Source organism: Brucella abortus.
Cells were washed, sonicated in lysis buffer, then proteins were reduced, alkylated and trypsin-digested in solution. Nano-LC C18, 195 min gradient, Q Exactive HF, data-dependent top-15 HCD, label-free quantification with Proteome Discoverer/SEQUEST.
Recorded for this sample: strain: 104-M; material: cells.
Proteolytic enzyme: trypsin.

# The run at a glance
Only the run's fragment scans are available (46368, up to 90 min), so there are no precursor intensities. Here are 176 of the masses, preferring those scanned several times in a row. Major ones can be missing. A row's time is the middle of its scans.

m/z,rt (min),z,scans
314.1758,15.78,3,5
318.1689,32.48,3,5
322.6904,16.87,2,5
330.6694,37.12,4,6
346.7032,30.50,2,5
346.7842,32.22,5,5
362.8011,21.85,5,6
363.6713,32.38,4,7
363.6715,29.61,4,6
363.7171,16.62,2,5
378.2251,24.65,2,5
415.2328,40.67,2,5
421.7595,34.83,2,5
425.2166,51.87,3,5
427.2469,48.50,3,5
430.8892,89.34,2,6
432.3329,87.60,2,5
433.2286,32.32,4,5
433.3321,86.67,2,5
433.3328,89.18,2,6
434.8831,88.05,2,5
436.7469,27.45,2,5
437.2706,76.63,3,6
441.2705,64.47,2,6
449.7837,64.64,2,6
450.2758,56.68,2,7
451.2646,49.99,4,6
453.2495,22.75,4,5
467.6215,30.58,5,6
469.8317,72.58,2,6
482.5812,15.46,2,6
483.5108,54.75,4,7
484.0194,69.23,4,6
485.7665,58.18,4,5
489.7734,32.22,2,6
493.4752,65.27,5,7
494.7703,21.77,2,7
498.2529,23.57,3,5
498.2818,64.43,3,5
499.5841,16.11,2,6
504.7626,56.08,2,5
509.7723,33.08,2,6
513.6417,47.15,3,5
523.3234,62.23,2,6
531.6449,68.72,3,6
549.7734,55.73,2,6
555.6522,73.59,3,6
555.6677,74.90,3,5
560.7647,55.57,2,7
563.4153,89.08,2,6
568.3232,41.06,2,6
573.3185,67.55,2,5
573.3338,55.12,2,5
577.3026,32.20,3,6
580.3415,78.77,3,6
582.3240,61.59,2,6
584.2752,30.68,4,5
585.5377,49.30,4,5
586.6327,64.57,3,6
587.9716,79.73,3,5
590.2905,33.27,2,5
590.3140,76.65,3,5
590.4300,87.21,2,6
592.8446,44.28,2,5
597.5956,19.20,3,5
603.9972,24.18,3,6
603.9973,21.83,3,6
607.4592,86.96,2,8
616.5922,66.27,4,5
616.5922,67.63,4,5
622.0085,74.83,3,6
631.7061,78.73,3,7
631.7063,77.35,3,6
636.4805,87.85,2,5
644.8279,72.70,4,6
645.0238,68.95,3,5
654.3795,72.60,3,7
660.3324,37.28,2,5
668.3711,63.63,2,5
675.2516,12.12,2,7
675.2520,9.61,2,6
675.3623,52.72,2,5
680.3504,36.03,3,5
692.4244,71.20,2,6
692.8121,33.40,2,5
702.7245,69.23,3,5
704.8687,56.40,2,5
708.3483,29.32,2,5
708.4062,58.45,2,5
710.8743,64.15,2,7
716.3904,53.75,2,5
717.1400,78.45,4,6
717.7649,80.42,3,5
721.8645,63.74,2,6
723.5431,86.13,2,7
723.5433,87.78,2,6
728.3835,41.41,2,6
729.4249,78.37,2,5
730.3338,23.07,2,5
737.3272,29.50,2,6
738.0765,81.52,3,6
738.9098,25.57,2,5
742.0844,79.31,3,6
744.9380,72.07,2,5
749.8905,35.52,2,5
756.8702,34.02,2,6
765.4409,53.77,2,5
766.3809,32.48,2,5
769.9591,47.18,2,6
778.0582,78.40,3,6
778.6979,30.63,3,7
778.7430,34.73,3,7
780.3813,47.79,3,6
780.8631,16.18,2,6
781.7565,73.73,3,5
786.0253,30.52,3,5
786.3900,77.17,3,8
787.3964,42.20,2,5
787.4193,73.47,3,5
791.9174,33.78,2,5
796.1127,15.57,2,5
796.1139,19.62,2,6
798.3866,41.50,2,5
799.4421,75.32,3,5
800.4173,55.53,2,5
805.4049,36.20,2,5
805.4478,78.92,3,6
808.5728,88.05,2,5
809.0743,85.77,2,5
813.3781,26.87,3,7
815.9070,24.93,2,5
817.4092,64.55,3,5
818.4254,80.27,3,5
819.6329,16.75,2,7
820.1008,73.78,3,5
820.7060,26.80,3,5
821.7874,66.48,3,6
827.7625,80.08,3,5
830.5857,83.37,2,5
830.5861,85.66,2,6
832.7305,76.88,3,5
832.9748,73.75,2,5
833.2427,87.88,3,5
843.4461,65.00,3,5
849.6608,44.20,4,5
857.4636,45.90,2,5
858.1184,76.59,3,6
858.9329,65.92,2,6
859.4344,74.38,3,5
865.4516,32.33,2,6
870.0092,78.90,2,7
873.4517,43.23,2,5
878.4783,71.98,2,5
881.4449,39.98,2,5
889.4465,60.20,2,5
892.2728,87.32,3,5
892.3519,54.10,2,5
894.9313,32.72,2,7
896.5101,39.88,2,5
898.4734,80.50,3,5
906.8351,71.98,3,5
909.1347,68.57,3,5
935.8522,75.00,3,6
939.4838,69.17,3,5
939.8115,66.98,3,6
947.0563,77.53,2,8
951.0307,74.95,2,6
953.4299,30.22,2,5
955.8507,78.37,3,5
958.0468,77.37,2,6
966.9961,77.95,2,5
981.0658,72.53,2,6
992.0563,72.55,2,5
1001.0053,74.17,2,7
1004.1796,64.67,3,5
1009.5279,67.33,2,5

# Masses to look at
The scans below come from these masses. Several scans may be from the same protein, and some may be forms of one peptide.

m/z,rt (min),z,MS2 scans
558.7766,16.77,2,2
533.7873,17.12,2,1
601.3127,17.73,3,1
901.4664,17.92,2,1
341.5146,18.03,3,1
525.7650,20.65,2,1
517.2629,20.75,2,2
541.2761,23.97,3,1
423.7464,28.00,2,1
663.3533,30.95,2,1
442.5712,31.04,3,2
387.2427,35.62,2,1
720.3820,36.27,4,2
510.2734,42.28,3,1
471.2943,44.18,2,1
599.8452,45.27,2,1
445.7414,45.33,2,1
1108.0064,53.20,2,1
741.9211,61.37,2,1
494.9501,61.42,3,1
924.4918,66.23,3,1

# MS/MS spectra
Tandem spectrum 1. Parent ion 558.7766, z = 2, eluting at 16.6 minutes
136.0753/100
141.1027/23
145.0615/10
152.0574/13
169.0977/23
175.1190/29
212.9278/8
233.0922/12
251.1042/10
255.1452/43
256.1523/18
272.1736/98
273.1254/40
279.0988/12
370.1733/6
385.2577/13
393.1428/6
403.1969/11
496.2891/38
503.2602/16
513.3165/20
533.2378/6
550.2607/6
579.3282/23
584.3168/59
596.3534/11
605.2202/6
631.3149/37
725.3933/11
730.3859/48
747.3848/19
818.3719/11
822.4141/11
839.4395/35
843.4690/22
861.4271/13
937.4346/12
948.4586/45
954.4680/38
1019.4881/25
Shortlist:
- PASNYPSQPR - very strong
Protein: Basic proline-rich protein (BruAb1_1043, Q57D92)
Peak labels: 136.0753: imm(Y), 272.1736: y2, 584.3168: y5, 948.4586: y8, 255.1452: y2-NH3, 175.1190: y1, 1019.4881: y9, 141.1027: a2, 169.0977: b2, 747.3848: y6, 861.4271: y7, 533.2378: b5, 550.2607: parent-NH3++, 370.1733: b4

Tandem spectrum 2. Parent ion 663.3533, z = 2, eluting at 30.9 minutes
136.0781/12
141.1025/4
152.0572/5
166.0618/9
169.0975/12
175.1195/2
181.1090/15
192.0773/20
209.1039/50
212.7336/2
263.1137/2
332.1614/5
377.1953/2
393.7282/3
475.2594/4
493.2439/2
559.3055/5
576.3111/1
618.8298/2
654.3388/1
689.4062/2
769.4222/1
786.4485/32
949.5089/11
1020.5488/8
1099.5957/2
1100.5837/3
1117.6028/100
Shortlist:
- AHPAYPLSQVSR - very strong
Protein: Basic proline-rich protein (BruAb1_1043, Q57D92)
Peak labels: 1117.6028: y10, 209.1039: b2, 786.4485: y7, 181.1090: a2, 169.0975: int(PA), 136.0781: imm(Y), 949.5089: y8, 1020.5488: y9, 332.1614: int(PAY), 559.3055: y10++, 475.2594: y8++, 141.1025: int(PA-CO), 393.7282: y7++, 1100.5837: y10-NH3, 618.8298: y11-H2O++, 1099.5957: y10-H2O, 377.1953: b4, 175.1195: y1, 576.3111: y5, 769.4222: y7-NH3

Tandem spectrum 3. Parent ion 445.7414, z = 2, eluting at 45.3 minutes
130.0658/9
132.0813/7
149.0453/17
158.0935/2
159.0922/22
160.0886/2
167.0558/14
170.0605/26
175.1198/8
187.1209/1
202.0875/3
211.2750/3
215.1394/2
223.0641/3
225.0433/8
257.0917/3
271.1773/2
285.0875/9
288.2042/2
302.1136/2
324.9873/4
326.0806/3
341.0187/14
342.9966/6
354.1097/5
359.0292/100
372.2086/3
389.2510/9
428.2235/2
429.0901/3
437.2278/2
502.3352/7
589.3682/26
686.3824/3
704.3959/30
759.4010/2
Shortlist:
- WDSITLR - very strong
Protein: Excinuclease ABC subunit A (BruAb1_0841, Q57DS6)
Peak labels: 704.3959: y6, 589.3682: y5, 159.0922: imm(W), 389.2510: y3, 175.1198: y1, 502.3352: y4, 686.3824: y6-H2O, 437.2278: parent-NH3++, 288.2042: y2, 271.1773: y2-NH3, 302.1136: b2, 158.0935: y1-NH3

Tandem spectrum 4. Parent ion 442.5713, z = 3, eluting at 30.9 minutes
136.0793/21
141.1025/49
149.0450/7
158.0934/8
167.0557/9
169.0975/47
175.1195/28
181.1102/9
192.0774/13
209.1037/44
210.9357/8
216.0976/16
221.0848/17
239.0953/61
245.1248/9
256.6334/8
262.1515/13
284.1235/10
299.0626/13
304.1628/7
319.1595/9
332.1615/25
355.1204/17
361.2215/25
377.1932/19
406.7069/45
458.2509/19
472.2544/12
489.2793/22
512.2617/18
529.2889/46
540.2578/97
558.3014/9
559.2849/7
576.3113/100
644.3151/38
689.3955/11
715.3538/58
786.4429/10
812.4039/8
Same neutral mass as scan 2, in a different charge state and at about the same time. Recurring here: that scan's b2, b4, y1, y5 and y7.
Shortlist:
- AHPAYPLSQVSR - very strong
Protein: Basic proline-rich protein (BruAb1_1043, Q57D92)
Peak labels: 576.3113: y5, 540.2578: b5, 141.1025: int(PA-CO), 169.0975: int(PA), 209.1037: b2, 175.1195: y1, 332.1615: int(PAY), 361.2215: y3, 489.2793: y4, 377.1932: b4, 512.2617: a5, 216.0976: int(SQ), 262.1515: y2, 472.2544: y4-NH3, 689.3955: y6, 786.4429: y7, 245.1248: y2-NH3, 558.3014: y5-H2O, 319.1595: b6++, 158.0934: y1-NH3, 559.2849: y5-NH3

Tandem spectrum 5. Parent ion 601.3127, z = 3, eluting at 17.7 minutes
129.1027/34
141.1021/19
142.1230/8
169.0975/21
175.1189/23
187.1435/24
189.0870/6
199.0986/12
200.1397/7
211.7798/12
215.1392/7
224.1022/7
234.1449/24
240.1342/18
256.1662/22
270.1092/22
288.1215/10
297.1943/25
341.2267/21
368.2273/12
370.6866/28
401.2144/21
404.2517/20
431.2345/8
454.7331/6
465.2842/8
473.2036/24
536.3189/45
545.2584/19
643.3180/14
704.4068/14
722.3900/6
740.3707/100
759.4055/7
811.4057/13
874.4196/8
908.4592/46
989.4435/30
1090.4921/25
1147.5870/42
Shortlist:
- ESAAPAKPAAPAPNQPER - very strong
Protein: Basic proline-rich protein (BruAb1_1043, Q57D92)
Peak labels: 740.3707: y6, 908.4592: y8, 536.3189: int(PAKPAA), 1147.5870: y11, 370.6866: y6++, 297.1943: int(PAK), 175.1189: y1, 270.1092: b3-H2O, 169.0975: int(AP), 401.2144: y3, 141.1021: int(AP-CO), 240.1342: int(AAP), 643.3180: y5, 811.4057: y7, 368.2273: int(APAK), 288.1215: b3, 465.2842: int(PAKPA), 200.1397: int(AK), 189.0870: a2, 454.7331: y8++, 722.3900: y14++

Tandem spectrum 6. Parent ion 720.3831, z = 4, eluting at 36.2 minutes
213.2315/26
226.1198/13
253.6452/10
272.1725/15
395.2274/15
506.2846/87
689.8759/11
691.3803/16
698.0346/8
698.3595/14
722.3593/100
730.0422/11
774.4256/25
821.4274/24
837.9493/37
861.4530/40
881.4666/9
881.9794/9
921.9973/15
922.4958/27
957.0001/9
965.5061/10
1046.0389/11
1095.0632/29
Shortlist:
- APQPPVTPPPAAPRPEAPASQVSEPHPR - strong
Protein: Basic proline-rich protein (BruAb1_1043, Q57D92)
Peak labels: 722.3593: y6, 506.2846: y4, 861.4530: y25+++, 837.9493: b17++, 922.4958: b19++ 13C, 821.4274: y7, 691.3803: b7, 272.1725: y2, 921.9973: b19++, 395.2274: int(PPVT), 226.1198: int(PQ), 1046.0389: y20++, 730.0422: y21+++, 253.6452: y4++, 965.5061: b20++, 957.0001: b20-NH3++

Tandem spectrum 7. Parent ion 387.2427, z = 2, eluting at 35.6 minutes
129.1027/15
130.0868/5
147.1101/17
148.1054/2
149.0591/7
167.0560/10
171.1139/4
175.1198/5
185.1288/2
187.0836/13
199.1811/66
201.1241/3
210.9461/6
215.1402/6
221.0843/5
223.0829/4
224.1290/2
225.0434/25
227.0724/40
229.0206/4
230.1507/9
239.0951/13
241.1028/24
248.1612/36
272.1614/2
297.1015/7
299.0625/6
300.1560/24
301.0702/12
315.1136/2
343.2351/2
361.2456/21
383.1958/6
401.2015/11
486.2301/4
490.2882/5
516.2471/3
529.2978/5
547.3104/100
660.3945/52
Shortlist:
- LLGELTK - very strong
Protein: Basic proline-rich protein (BruAb1_1043, Q57D92)
Peak labels: 547.3104: y5, 199.1811: a2, 660.3945: y6, 248.1612: y2, 300.1560: int(LGE), 361.2456: y3, 129.1027: y1-H2O, 401.2015: int(GELT), 230.1507: y2-H2O, 215.1402: int(LT), 529.2978: y5-H2O, 490.2882: y4, 130.0868: y1-NH3, 171.1139: int(LG), 343.2351: y3-H2O

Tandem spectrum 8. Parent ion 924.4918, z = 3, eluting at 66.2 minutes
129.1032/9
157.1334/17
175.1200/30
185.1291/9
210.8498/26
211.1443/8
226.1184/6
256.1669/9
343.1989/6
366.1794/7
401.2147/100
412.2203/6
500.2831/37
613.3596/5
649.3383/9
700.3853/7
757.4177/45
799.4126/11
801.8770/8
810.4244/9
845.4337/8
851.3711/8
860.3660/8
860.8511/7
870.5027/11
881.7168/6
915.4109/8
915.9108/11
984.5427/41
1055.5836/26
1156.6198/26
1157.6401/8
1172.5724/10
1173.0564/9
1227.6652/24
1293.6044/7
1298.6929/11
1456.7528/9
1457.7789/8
Shortlist:
- GVVSSTSNIQAATVASAATANLGSIVPER - very strong
Protein: Basic proline-rich protein (BruAb1_1043, Q57D92)
Peak labels: 401.2147: y3, 757.4177: y7, 984.5427: y9, 500.2831: y4, 175.1200: y1, 1156.6198: y11, 1055.5836: y10, 1227.6652: y12, 870.5027: y8, 1298.6929: y13, 1456.7528: y15, 129.1032: a2, 256.1669: b3, 845.4337: b9, 700.3853: y6, 343.1989: b4, 412.2203: b5-H2O, 613.3596: y5

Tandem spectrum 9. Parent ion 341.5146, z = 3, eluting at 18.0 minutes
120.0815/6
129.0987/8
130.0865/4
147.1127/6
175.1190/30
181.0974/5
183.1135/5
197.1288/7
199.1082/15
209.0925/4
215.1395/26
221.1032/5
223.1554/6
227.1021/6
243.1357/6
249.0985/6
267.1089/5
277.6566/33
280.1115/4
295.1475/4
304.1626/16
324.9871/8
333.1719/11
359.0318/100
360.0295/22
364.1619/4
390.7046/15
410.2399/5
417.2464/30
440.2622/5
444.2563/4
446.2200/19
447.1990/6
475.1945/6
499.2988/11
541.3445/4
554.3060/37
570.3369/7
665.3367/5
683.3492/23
Shortlist:
- IEPEHIER - very strong
Protein: Basic proline-rich protein (BruAb1_1043, Q57D92)
Peak labels: 554.3060: y4, 277.6566: y4++, 175.1190: y1, 417.2464: y3, 215.1395: a2, 683.3492: y5, 446.2200: y7-H2O++, 304.1626: y2, 199.1082: int(EP-CO), 390.7046: y6++, 333.1719: y5-H2O++, 249.0985: int(EH-H2O), 243.1357: b2, 227.1021: int(EP), 665.3367: y5-H2O, 267.1089: int(EH), 364.1619: int(PEH), 209.0925: int(EP-H2O)

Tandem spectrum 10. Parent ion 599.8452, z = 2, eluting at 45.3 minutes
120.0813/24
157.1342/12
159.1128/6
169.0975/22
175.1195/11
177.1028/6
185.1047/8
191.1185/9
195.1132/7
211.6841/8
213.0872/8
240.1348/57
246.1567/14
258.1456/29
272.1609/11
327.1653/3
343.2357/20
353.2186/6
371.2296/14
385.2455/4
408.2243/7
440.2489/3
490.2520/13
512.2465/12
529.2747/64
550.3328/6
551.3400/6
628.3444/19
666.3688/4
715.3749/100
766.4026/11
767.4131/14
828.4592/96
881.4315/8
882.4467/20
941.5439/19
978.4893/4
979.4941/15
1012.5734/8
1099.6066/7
Shortlist:
- VSAIISVPGEAR - very strong
Protein: Excinuclease ABC subunit A (BruAb1_0841, Q57DS6)
Peak labels: 715.3749: y7, 828.4592: y8, 529.2747: y5, 240.1348: b3-H2O, 258.1456: b3, 169.0975: b2-H2O, 343.2357: a4, 628.3444: y6, 941.5439: y9, 371.2296: b4, 246.1567: y2, 512.2465: y5-NH3, 175.1195: y1, 272.1609: int(SAI), 1012.5734: y10, 1099.6066: y11, 353.2186: b4-H2O, 159.1128: a2, 385.2455: int(SAII)

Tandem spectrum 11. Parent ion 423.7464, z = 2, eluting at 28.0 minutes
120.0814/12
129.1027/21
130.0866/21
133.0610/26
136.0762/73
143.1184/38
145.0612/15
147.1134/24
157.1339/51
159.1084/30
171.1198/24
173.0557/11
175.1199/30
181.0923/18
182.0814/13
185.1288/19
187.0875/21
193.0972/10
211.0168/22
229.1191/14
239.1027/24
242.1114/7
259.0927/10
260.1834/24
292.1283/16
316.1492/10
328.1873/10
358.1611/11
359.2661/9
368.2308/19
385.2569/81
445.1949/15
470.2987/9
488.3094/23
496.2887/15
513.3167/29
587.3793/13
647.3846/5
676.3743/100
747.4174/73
Shortlist:
- VAYQPLR - very strong
Protein: Branched-chain amino acid ABC transporter, permease protein (BruAb1_1772, Q57B95)
Peak labels: 676.3743: y5, 385.2569: y3, 136.0762: imm(Y), 747.4174: y6, 143.1184: a2, 175.1199: y1, 513.3167: y4, 368.2308: y3-NH3, 292.1283: int(YQ), 496.2887: y4-NH3

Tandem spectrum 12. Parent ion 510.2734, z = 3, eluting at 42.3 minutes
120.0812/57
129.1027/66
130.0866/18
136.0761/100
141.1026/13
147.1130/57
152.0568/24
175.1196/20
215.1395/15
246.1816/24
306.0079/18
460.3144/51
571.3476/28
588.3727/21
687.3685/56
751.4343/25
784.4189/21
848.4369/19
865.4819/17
Shortlist:
- TKDFTANYQTLVK - very strong
Protein: Excinuclease ABC subunit A (BruAb1_0841, Q57DS6)
Peak labels: 136.0761: imm(Y), 129.1027: y1-H2O, 120.0812: imm(F), 147.1130: y1, 460.3144: y4, 571.3476: y5-NH3, 751.4343: y6, 246.1816: y2, 588.3727: y5, 130.0866: y1-NH3, 865.4819: y7, 215.1395: int(TL)

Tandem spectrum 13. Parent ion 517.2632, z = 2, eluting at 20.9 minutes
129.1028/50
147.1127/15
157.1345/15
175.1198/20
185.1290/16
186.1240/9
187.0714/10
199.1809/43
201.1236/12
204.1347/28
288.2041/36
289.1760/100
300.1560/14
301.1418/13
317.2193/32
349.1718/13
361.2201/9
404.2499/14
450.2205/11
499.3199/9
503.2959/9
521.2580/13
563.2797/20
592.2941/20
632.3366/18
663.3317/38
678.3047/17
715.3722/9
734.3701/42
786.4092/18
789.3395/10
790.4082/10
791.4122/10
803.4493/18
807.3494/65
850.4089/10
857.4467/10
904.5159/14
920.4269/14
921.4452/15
Shortlist:
- ADIAAAATSDK - very strong
Protein: Excinuclease ABC subunit A (BruAb1_0841, Q57DS6)
Peak labels: 129.1028: y1-H2O, 734.3701: y8, 663.3317: y7, 592.2941: y6, 147.1127: y1, 300.1560: b3, 349.1718: y3, 521.2580: y5, 450.2205: y4, 187.0714: b2

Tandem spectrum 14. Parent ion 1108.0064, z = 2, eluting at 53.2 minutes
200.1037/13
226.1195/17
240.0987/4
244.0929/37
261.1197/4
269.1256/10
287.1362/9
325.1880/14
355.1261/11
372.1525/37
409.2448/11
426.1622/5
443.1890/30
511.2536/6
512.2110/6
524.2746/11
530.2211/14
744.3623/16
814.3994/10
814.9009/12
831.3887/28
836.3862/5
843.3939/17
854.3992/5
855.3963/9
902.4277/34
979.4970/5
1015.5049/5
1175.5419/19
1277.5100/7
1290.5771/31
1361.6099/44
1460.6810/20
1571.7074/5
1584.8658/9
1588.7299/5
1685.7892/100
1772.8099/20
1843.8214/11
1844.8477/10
Shortlist:
- DQQASPQVADC(+57.02)IASGYDYVK - very strong
Protein: Excinuclease ABC subunit A (BruAb1_0841, Q57DS6)
Peak labels: 1685.7892: y15, 1361.6099: y12, 244.0929: b2, 372.1525: b3, 902.4277: y8, 1290.5771: y11, 443.1890: b4, 831.3887: y7, 1772.8099: y16, 1460.6810: y13, 1175.5419: y10, 226.1195: int(PQ), 843.3939: y15++, 744.3623: y6, 325.1880: int(PQV), 530.2211: b5, 200.1037: int(QA), 524.2746: y4, 355.1261: b3-NH3, 409.2448: y3, 269.1256: int(QAS-H2O), 287.1362: int(QAS), 512.2110: b5-H2O, 511.2536: int(PQVAD), 854.3992: b8, 426.1622: b4-NH3, 836.3862: b8-H2O, 1571.7074: y14-NH3, 1588.7299: y14, 1015.5049: y9

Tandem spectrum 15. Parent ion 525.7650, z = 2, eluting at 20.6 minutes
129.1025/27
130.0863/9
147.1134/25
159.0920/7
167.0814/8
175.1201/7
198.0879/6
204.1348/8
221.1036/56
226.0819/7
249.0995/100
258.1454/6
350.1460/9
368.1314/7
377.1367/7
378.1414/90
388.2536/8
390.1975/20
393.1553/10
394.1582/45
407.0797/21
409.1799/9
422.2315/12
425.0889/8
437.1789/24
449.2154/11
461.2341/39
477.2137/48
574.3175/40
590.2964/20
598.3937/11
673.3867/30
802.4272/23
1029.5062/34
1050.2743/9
Shortlist:
- (-17.03)-QHEVLANEK - very strong
Protein: Basic proline-rich protein (BruAb1_1043, Q57D92)
Peak labels: 249.0995: b2, 378.1414: b3, 221.1036: a2, 477.2137: b4, 574.3175: y5, 461.2341: y4, 673.3867: y6, 129.1025: y1-H2O, 147.1134: y1, 802.4272: y7, 390.1975: y3, 590.2964: b5, 449.2154: a4, 350.1460: a3, 130.0863: y1-NH3, 258.1454: y2-H2O

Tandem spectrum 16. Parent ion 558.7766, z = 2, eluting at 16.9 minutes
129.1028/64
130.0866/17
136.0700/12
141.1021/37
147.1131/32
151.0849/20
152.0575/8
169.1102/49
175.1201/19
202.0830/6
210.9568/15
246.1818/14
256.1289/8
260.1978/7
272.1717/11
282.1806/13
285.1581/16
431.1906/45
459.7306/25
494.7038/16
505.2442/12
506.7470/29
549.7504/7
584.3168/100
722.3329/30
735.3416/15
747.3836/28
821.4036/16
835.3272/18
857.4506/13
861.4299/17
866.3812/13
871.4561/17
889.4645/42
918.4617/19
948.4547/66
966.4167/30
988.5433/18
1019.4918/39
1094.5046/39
Same precursor as scan 1 and at about the same time. Recurring here: that scan's y1, y2, y5, y6, y7, y8 and y9.
Shortlist:
- PASNYPSQPR - very strong
Protein: Basic proline-rich protein (BruAb1_1043, Q57D92)
Peak labels: 584.3168: y5, 948.4547: y8, 1019.4918: y9, 141.1021: a2, 747.3836: y6, 151.0849: b2-H2O, 175.1201: y1, 861.4299: y7, 272.1717: y2, 256.1289: b3

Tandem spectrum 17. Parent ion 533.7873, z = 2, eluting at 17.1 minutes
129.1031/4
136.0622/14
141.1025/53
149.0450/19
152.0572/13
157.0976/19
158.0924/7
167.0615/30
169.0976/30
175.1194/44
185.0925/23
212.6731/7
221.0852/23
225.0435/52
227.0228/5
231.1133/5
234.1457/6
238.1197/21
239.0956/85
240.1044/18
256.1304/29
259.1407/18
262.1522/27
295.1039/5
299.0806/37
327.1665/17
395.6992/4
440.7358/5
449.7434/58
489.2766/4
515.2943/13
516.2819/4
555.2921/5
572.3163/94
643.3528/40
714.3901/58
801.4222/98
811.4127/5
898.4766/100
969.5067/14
Shortlist:
- PAPSAAPNSVR - very strong
Protein: Basic proline-rich protein (BruAb1_1043, Q57D92)
Peak labels: 898.4766: y9, 801.4222: y8, 572.3163: y5, 449.7434: y9++, 714.3901: y7, 141.1025: a2, 175.1194: y1, 643.3528: y6, 169.0976: b2, 256.1304: int(APS), 185.0925: int(PS), 238.1197: int(APS-H2O), 157.0976: int(PS-CO), 327.1665: int(APSA), 969.5067: y10, 158.0924: y1-NH3, 555.2921: y5-NH3, 440.7358: y9-H2O++

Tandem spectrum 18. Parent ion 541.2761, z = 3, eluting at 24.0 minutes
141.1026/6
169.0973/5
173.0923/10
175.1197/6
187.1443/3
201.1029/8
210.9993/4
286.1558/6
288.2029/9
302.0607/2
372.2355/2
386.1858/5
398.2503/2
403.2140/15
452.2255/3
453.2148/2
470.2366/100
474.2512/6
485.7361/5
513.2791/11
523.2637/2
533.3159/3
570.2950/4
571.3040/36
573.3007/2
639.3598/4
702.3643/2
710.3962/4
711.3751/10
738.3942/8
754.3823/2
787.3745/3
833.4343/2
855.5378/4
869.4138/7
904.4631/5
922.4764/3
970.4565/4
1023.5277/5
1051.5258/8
Shortlist:
- AENVRPAPSEPAPMR - very strong
Protein: Basic proline-rich protein (BruAb1_1043, Q57D92)
Peak labels: 571.3040: y5, 403.2140: y3, 711.3751: y13++, 173.0923: a2, 738.3942: b7, 1051.5258: b10, 175.1197: y1, 286.1558: y5++, 474.2512: y4, 1023.5277: a10, 904.4631: b9-H2O, 386.1858: y3-NH3, 710.3962: a7, 787.3745: y7, 922.4764: b9, 702.3643: y13-H2O++

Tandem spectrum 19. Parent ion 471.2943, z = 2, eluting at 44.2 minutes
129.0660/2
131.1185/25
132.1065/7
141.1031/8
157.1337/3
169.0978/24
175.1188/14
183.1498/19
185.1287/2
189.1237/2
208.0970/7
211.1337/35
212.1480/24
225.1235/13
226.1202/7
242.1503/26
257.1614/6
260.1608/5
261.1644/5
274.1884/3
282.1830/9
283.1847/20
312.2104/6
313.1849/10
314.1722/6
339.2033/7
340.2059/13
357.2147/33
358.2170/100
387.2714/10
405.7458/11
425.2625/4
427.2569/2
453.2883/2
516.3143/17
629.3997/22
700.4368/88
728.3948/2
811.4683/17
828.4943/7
Shortlist:
- LQAIEIVR - very strong
Protein: Excinuclease ABC subunit A (BruAb1_0841, Q57DS6)
Peak labels: 700.4368: y6, 242.1503: b2, 629.3997: y5, 811.4683: y7-NH3, 516.3143: y4, 175.1188: y1, 225.1235: b2-NH3, 405.7458: y7-H2O++, 387.2714: y3, 313.1849: b3, 828.4943: y7, 314.1722: int(AIE), 257.1614: y2-NH3, 274.1884: y2, 427.2569: int(AIEI)

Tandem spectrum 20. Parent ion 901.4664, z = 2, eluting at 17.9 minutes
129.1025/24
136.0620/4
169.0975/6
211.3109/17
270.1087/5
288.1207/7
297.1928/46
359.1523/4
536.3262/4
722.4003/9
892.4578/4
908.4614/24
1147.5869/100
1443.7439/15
The same neutral mass as scan 5, in a different charge state and at about the same time. Recurring here: scan 5's b3, y8, y11 and y14++.
Shortlist:
- ESAAPAKPAAPAPNQPER - weak
Protein: Basic proline-rich protein (BruAb1_1043, Q57D92), if the peptide is right
Peak labels: 1147.5869: y11, 297.1928: int(PAK), 908.4614: y8, 1443.7439: y14, 722.4003: y14++, 288.1207: b3, 169.0975: int(AP), 270.1087: b3-H2O, 892.4578: parent-H2O++, 359.1523: b4

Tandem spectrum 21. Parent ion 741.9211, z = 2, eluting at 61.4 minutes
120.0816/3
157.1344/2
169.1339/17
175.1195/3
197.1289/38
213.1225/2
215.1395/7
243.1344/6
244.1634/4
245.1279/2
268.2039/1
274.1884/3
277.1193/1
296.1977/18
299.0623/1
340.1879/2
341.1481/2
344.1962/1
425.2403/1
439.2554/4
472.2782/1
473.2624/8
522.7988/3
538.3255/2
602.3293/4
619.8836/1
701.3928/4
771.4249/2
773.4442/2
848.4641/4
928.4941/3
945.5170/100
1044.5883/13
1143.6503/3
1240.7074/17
Shortlist:
- IEPVVPFVAQEVR - very strong
Protein: Basic proline-rich protein (BruAb1_1043, Q57D92)
Peak labels: 945.5170: y8, 197.1289: int(PV), 296.1977: int(PVV), 169.1339: int(PV-CO), 1240.7074: y11, 1044.5883: y9, 473.2624: y8++, 215.1395: a2, 243.1344: b2, 602.3293: y5, 848.4641: y7, 439.2554: b4, 701.3928: y6, 1143.6503: y10, 175.1195: y1, 274.1884: y2, 928.4941: y8-NH3, 522.7988: y9++, 120.0816: imm(F), 538.3255: b5, 245.1279: int(PF), 340.1879: b3, 425.2403: int(EPVV), 344.1962: int(VPF)

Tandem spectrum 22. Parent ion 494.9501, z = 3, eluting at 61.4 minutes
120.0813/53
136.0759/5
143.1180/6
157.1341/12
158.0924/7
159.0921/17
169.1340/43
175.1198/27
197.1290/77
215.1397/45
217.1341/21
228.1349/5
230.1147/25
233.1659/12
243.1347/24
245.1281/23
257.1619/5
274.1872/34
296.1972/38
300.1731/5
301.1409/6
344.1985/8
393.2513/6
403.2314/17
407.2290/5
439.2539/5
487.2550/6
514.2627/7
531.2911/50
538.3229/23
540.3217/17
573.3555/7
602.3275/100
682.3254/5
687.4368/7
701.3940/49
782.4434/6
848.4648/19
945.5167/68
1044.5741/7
Same neutral mass as scan 21, at another charge and at about the same time. The peaks in common include scan 21's b5, y1, y2, y5, y6, y7, y8 and y9.
Shortlist:
- IEPVVPFVAQEVR - very strong
Protein: Basic proline-rich protein (BruAb1_1043, Q57D92)
Peak labels: 602.3275: y5, 197.1290: int(PV), 945.5167: y8, 120.0813: imm(F), 531.2911: y4, 701.3940: y6, 215.1397: a2, 169.1340: int(PV-CO), 296.1972: int(PVV), 274.1872: y2, 175.1198: y1, 243.1347: b2, 538.3229: b5, 245.1281: int(PF), 217.1341: int(PF-CO), 848.4648: y7, 403.2314: y3, 540.3217: int(PVVPF), 344.1985: int(VPF), 514.2627: y4-NH3, 158.0924: y1-NH3, 1044.5741: y9, 393.2513: int(PVVP), 782.4434: b7, 439.2539: b4, 257.1619: y2-NH3

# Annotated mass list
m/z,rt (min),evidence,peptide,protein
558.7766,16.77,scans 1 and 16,PASNYPSQPR,Basic proline-rich protein (Q57D92)
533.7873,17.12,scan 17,PAPSAAPNSVR,Basic proline-rich protein (Q57D92)
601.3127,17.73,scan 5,ESAAPAKPAAPAPNQPER,Basic proline-rich protein (Q57D92)
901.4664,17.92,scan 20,ESAAPAKPAAPAPNQPER (uncertain),"Basic proline-rich protein (Q57D92), if the peptide is right"
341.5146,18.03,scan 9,IEPEHIER,Basic proline-rich protein (Q57D92)
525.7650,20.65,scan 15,(-17.03)-QHEVLANEK,Basic proline-rich protein (Q57D92)
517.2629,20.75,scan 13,ADIAAAATSDK,Excinuclease ABC subunit A (Q57DS6)
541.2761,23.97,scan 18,AENVRPAPSEPAPMR,Basic proline-rich protein (Q57D92)
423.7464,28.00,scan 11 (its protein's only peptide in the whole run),VAYQPLR,"Branched-chain amino acid ABC transporter, permease protein (Q57B95) (rests on one peptide)"
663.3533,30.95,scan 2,AHPAYPLSQVSR,Basic proline-rich protein (Q57D92)
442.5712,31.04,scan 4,AHPAYPLSQVSR,Basic proline-rich protein (Q57D92)
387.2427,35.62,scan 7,LLGELTK,Basic proline-rich protein (Q57D92)
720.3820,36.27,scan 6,APQPPVTPPPAAPRPEAPASQVSEPHPR,Basic proline-rich protein (Q57D92)
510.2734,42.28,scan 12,TKDFTANYQTLVK,Excinuclease ABC subunit A (Q57DS6)
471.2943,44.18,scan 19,LQAIEIVR,Excinuclease ABC subunit A (Q57DS6)
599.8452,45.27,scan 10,VSAIISVPGEAR,Excinuclease ABC subunit A (Q57DS6)
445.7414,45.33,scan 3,WDSITLR,Excinuclease ABC subunit A (Q57DS6)
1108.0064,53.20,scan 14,DQQASPQVADC(+57.02)IASGYDYVK,Excinuclease ABC subunit A (Q57DS6)
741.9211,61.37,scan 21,IEPVVPFVAQEVR,Basic proline-rich protein (Q57D92)
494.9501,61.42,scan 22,IEPVVPFVAQEVR,Basic proline-rich protein (Q57D92)
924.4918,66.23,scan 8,GVVSSTSNIQAATVASAATANLGSIVPER,Basic proline-rich protein (Q57D92)

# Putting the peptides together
- Scans 1, 2, 4, 5, 6, 7, 8, 9, 15, 16, 17, 18, 21 and 22: 11 peptides of Basic proline-rich protein (BruAb1_1043, Q57D92). These scans cover residues 121-128, 131-139, 178-230, 237-306, 320-332 and 407-413 of its 418 residues. Scan 20 may belong here too.
- Scans 3, 10, 12, 13, 14 and 19: 6 peptides of Excinuclease ABC subunit A (BruAb1_0841, Q57DS6). These scans cover residues 29-61, 74-84, 96-107, 115-121 and 129-136 of its 137 residues.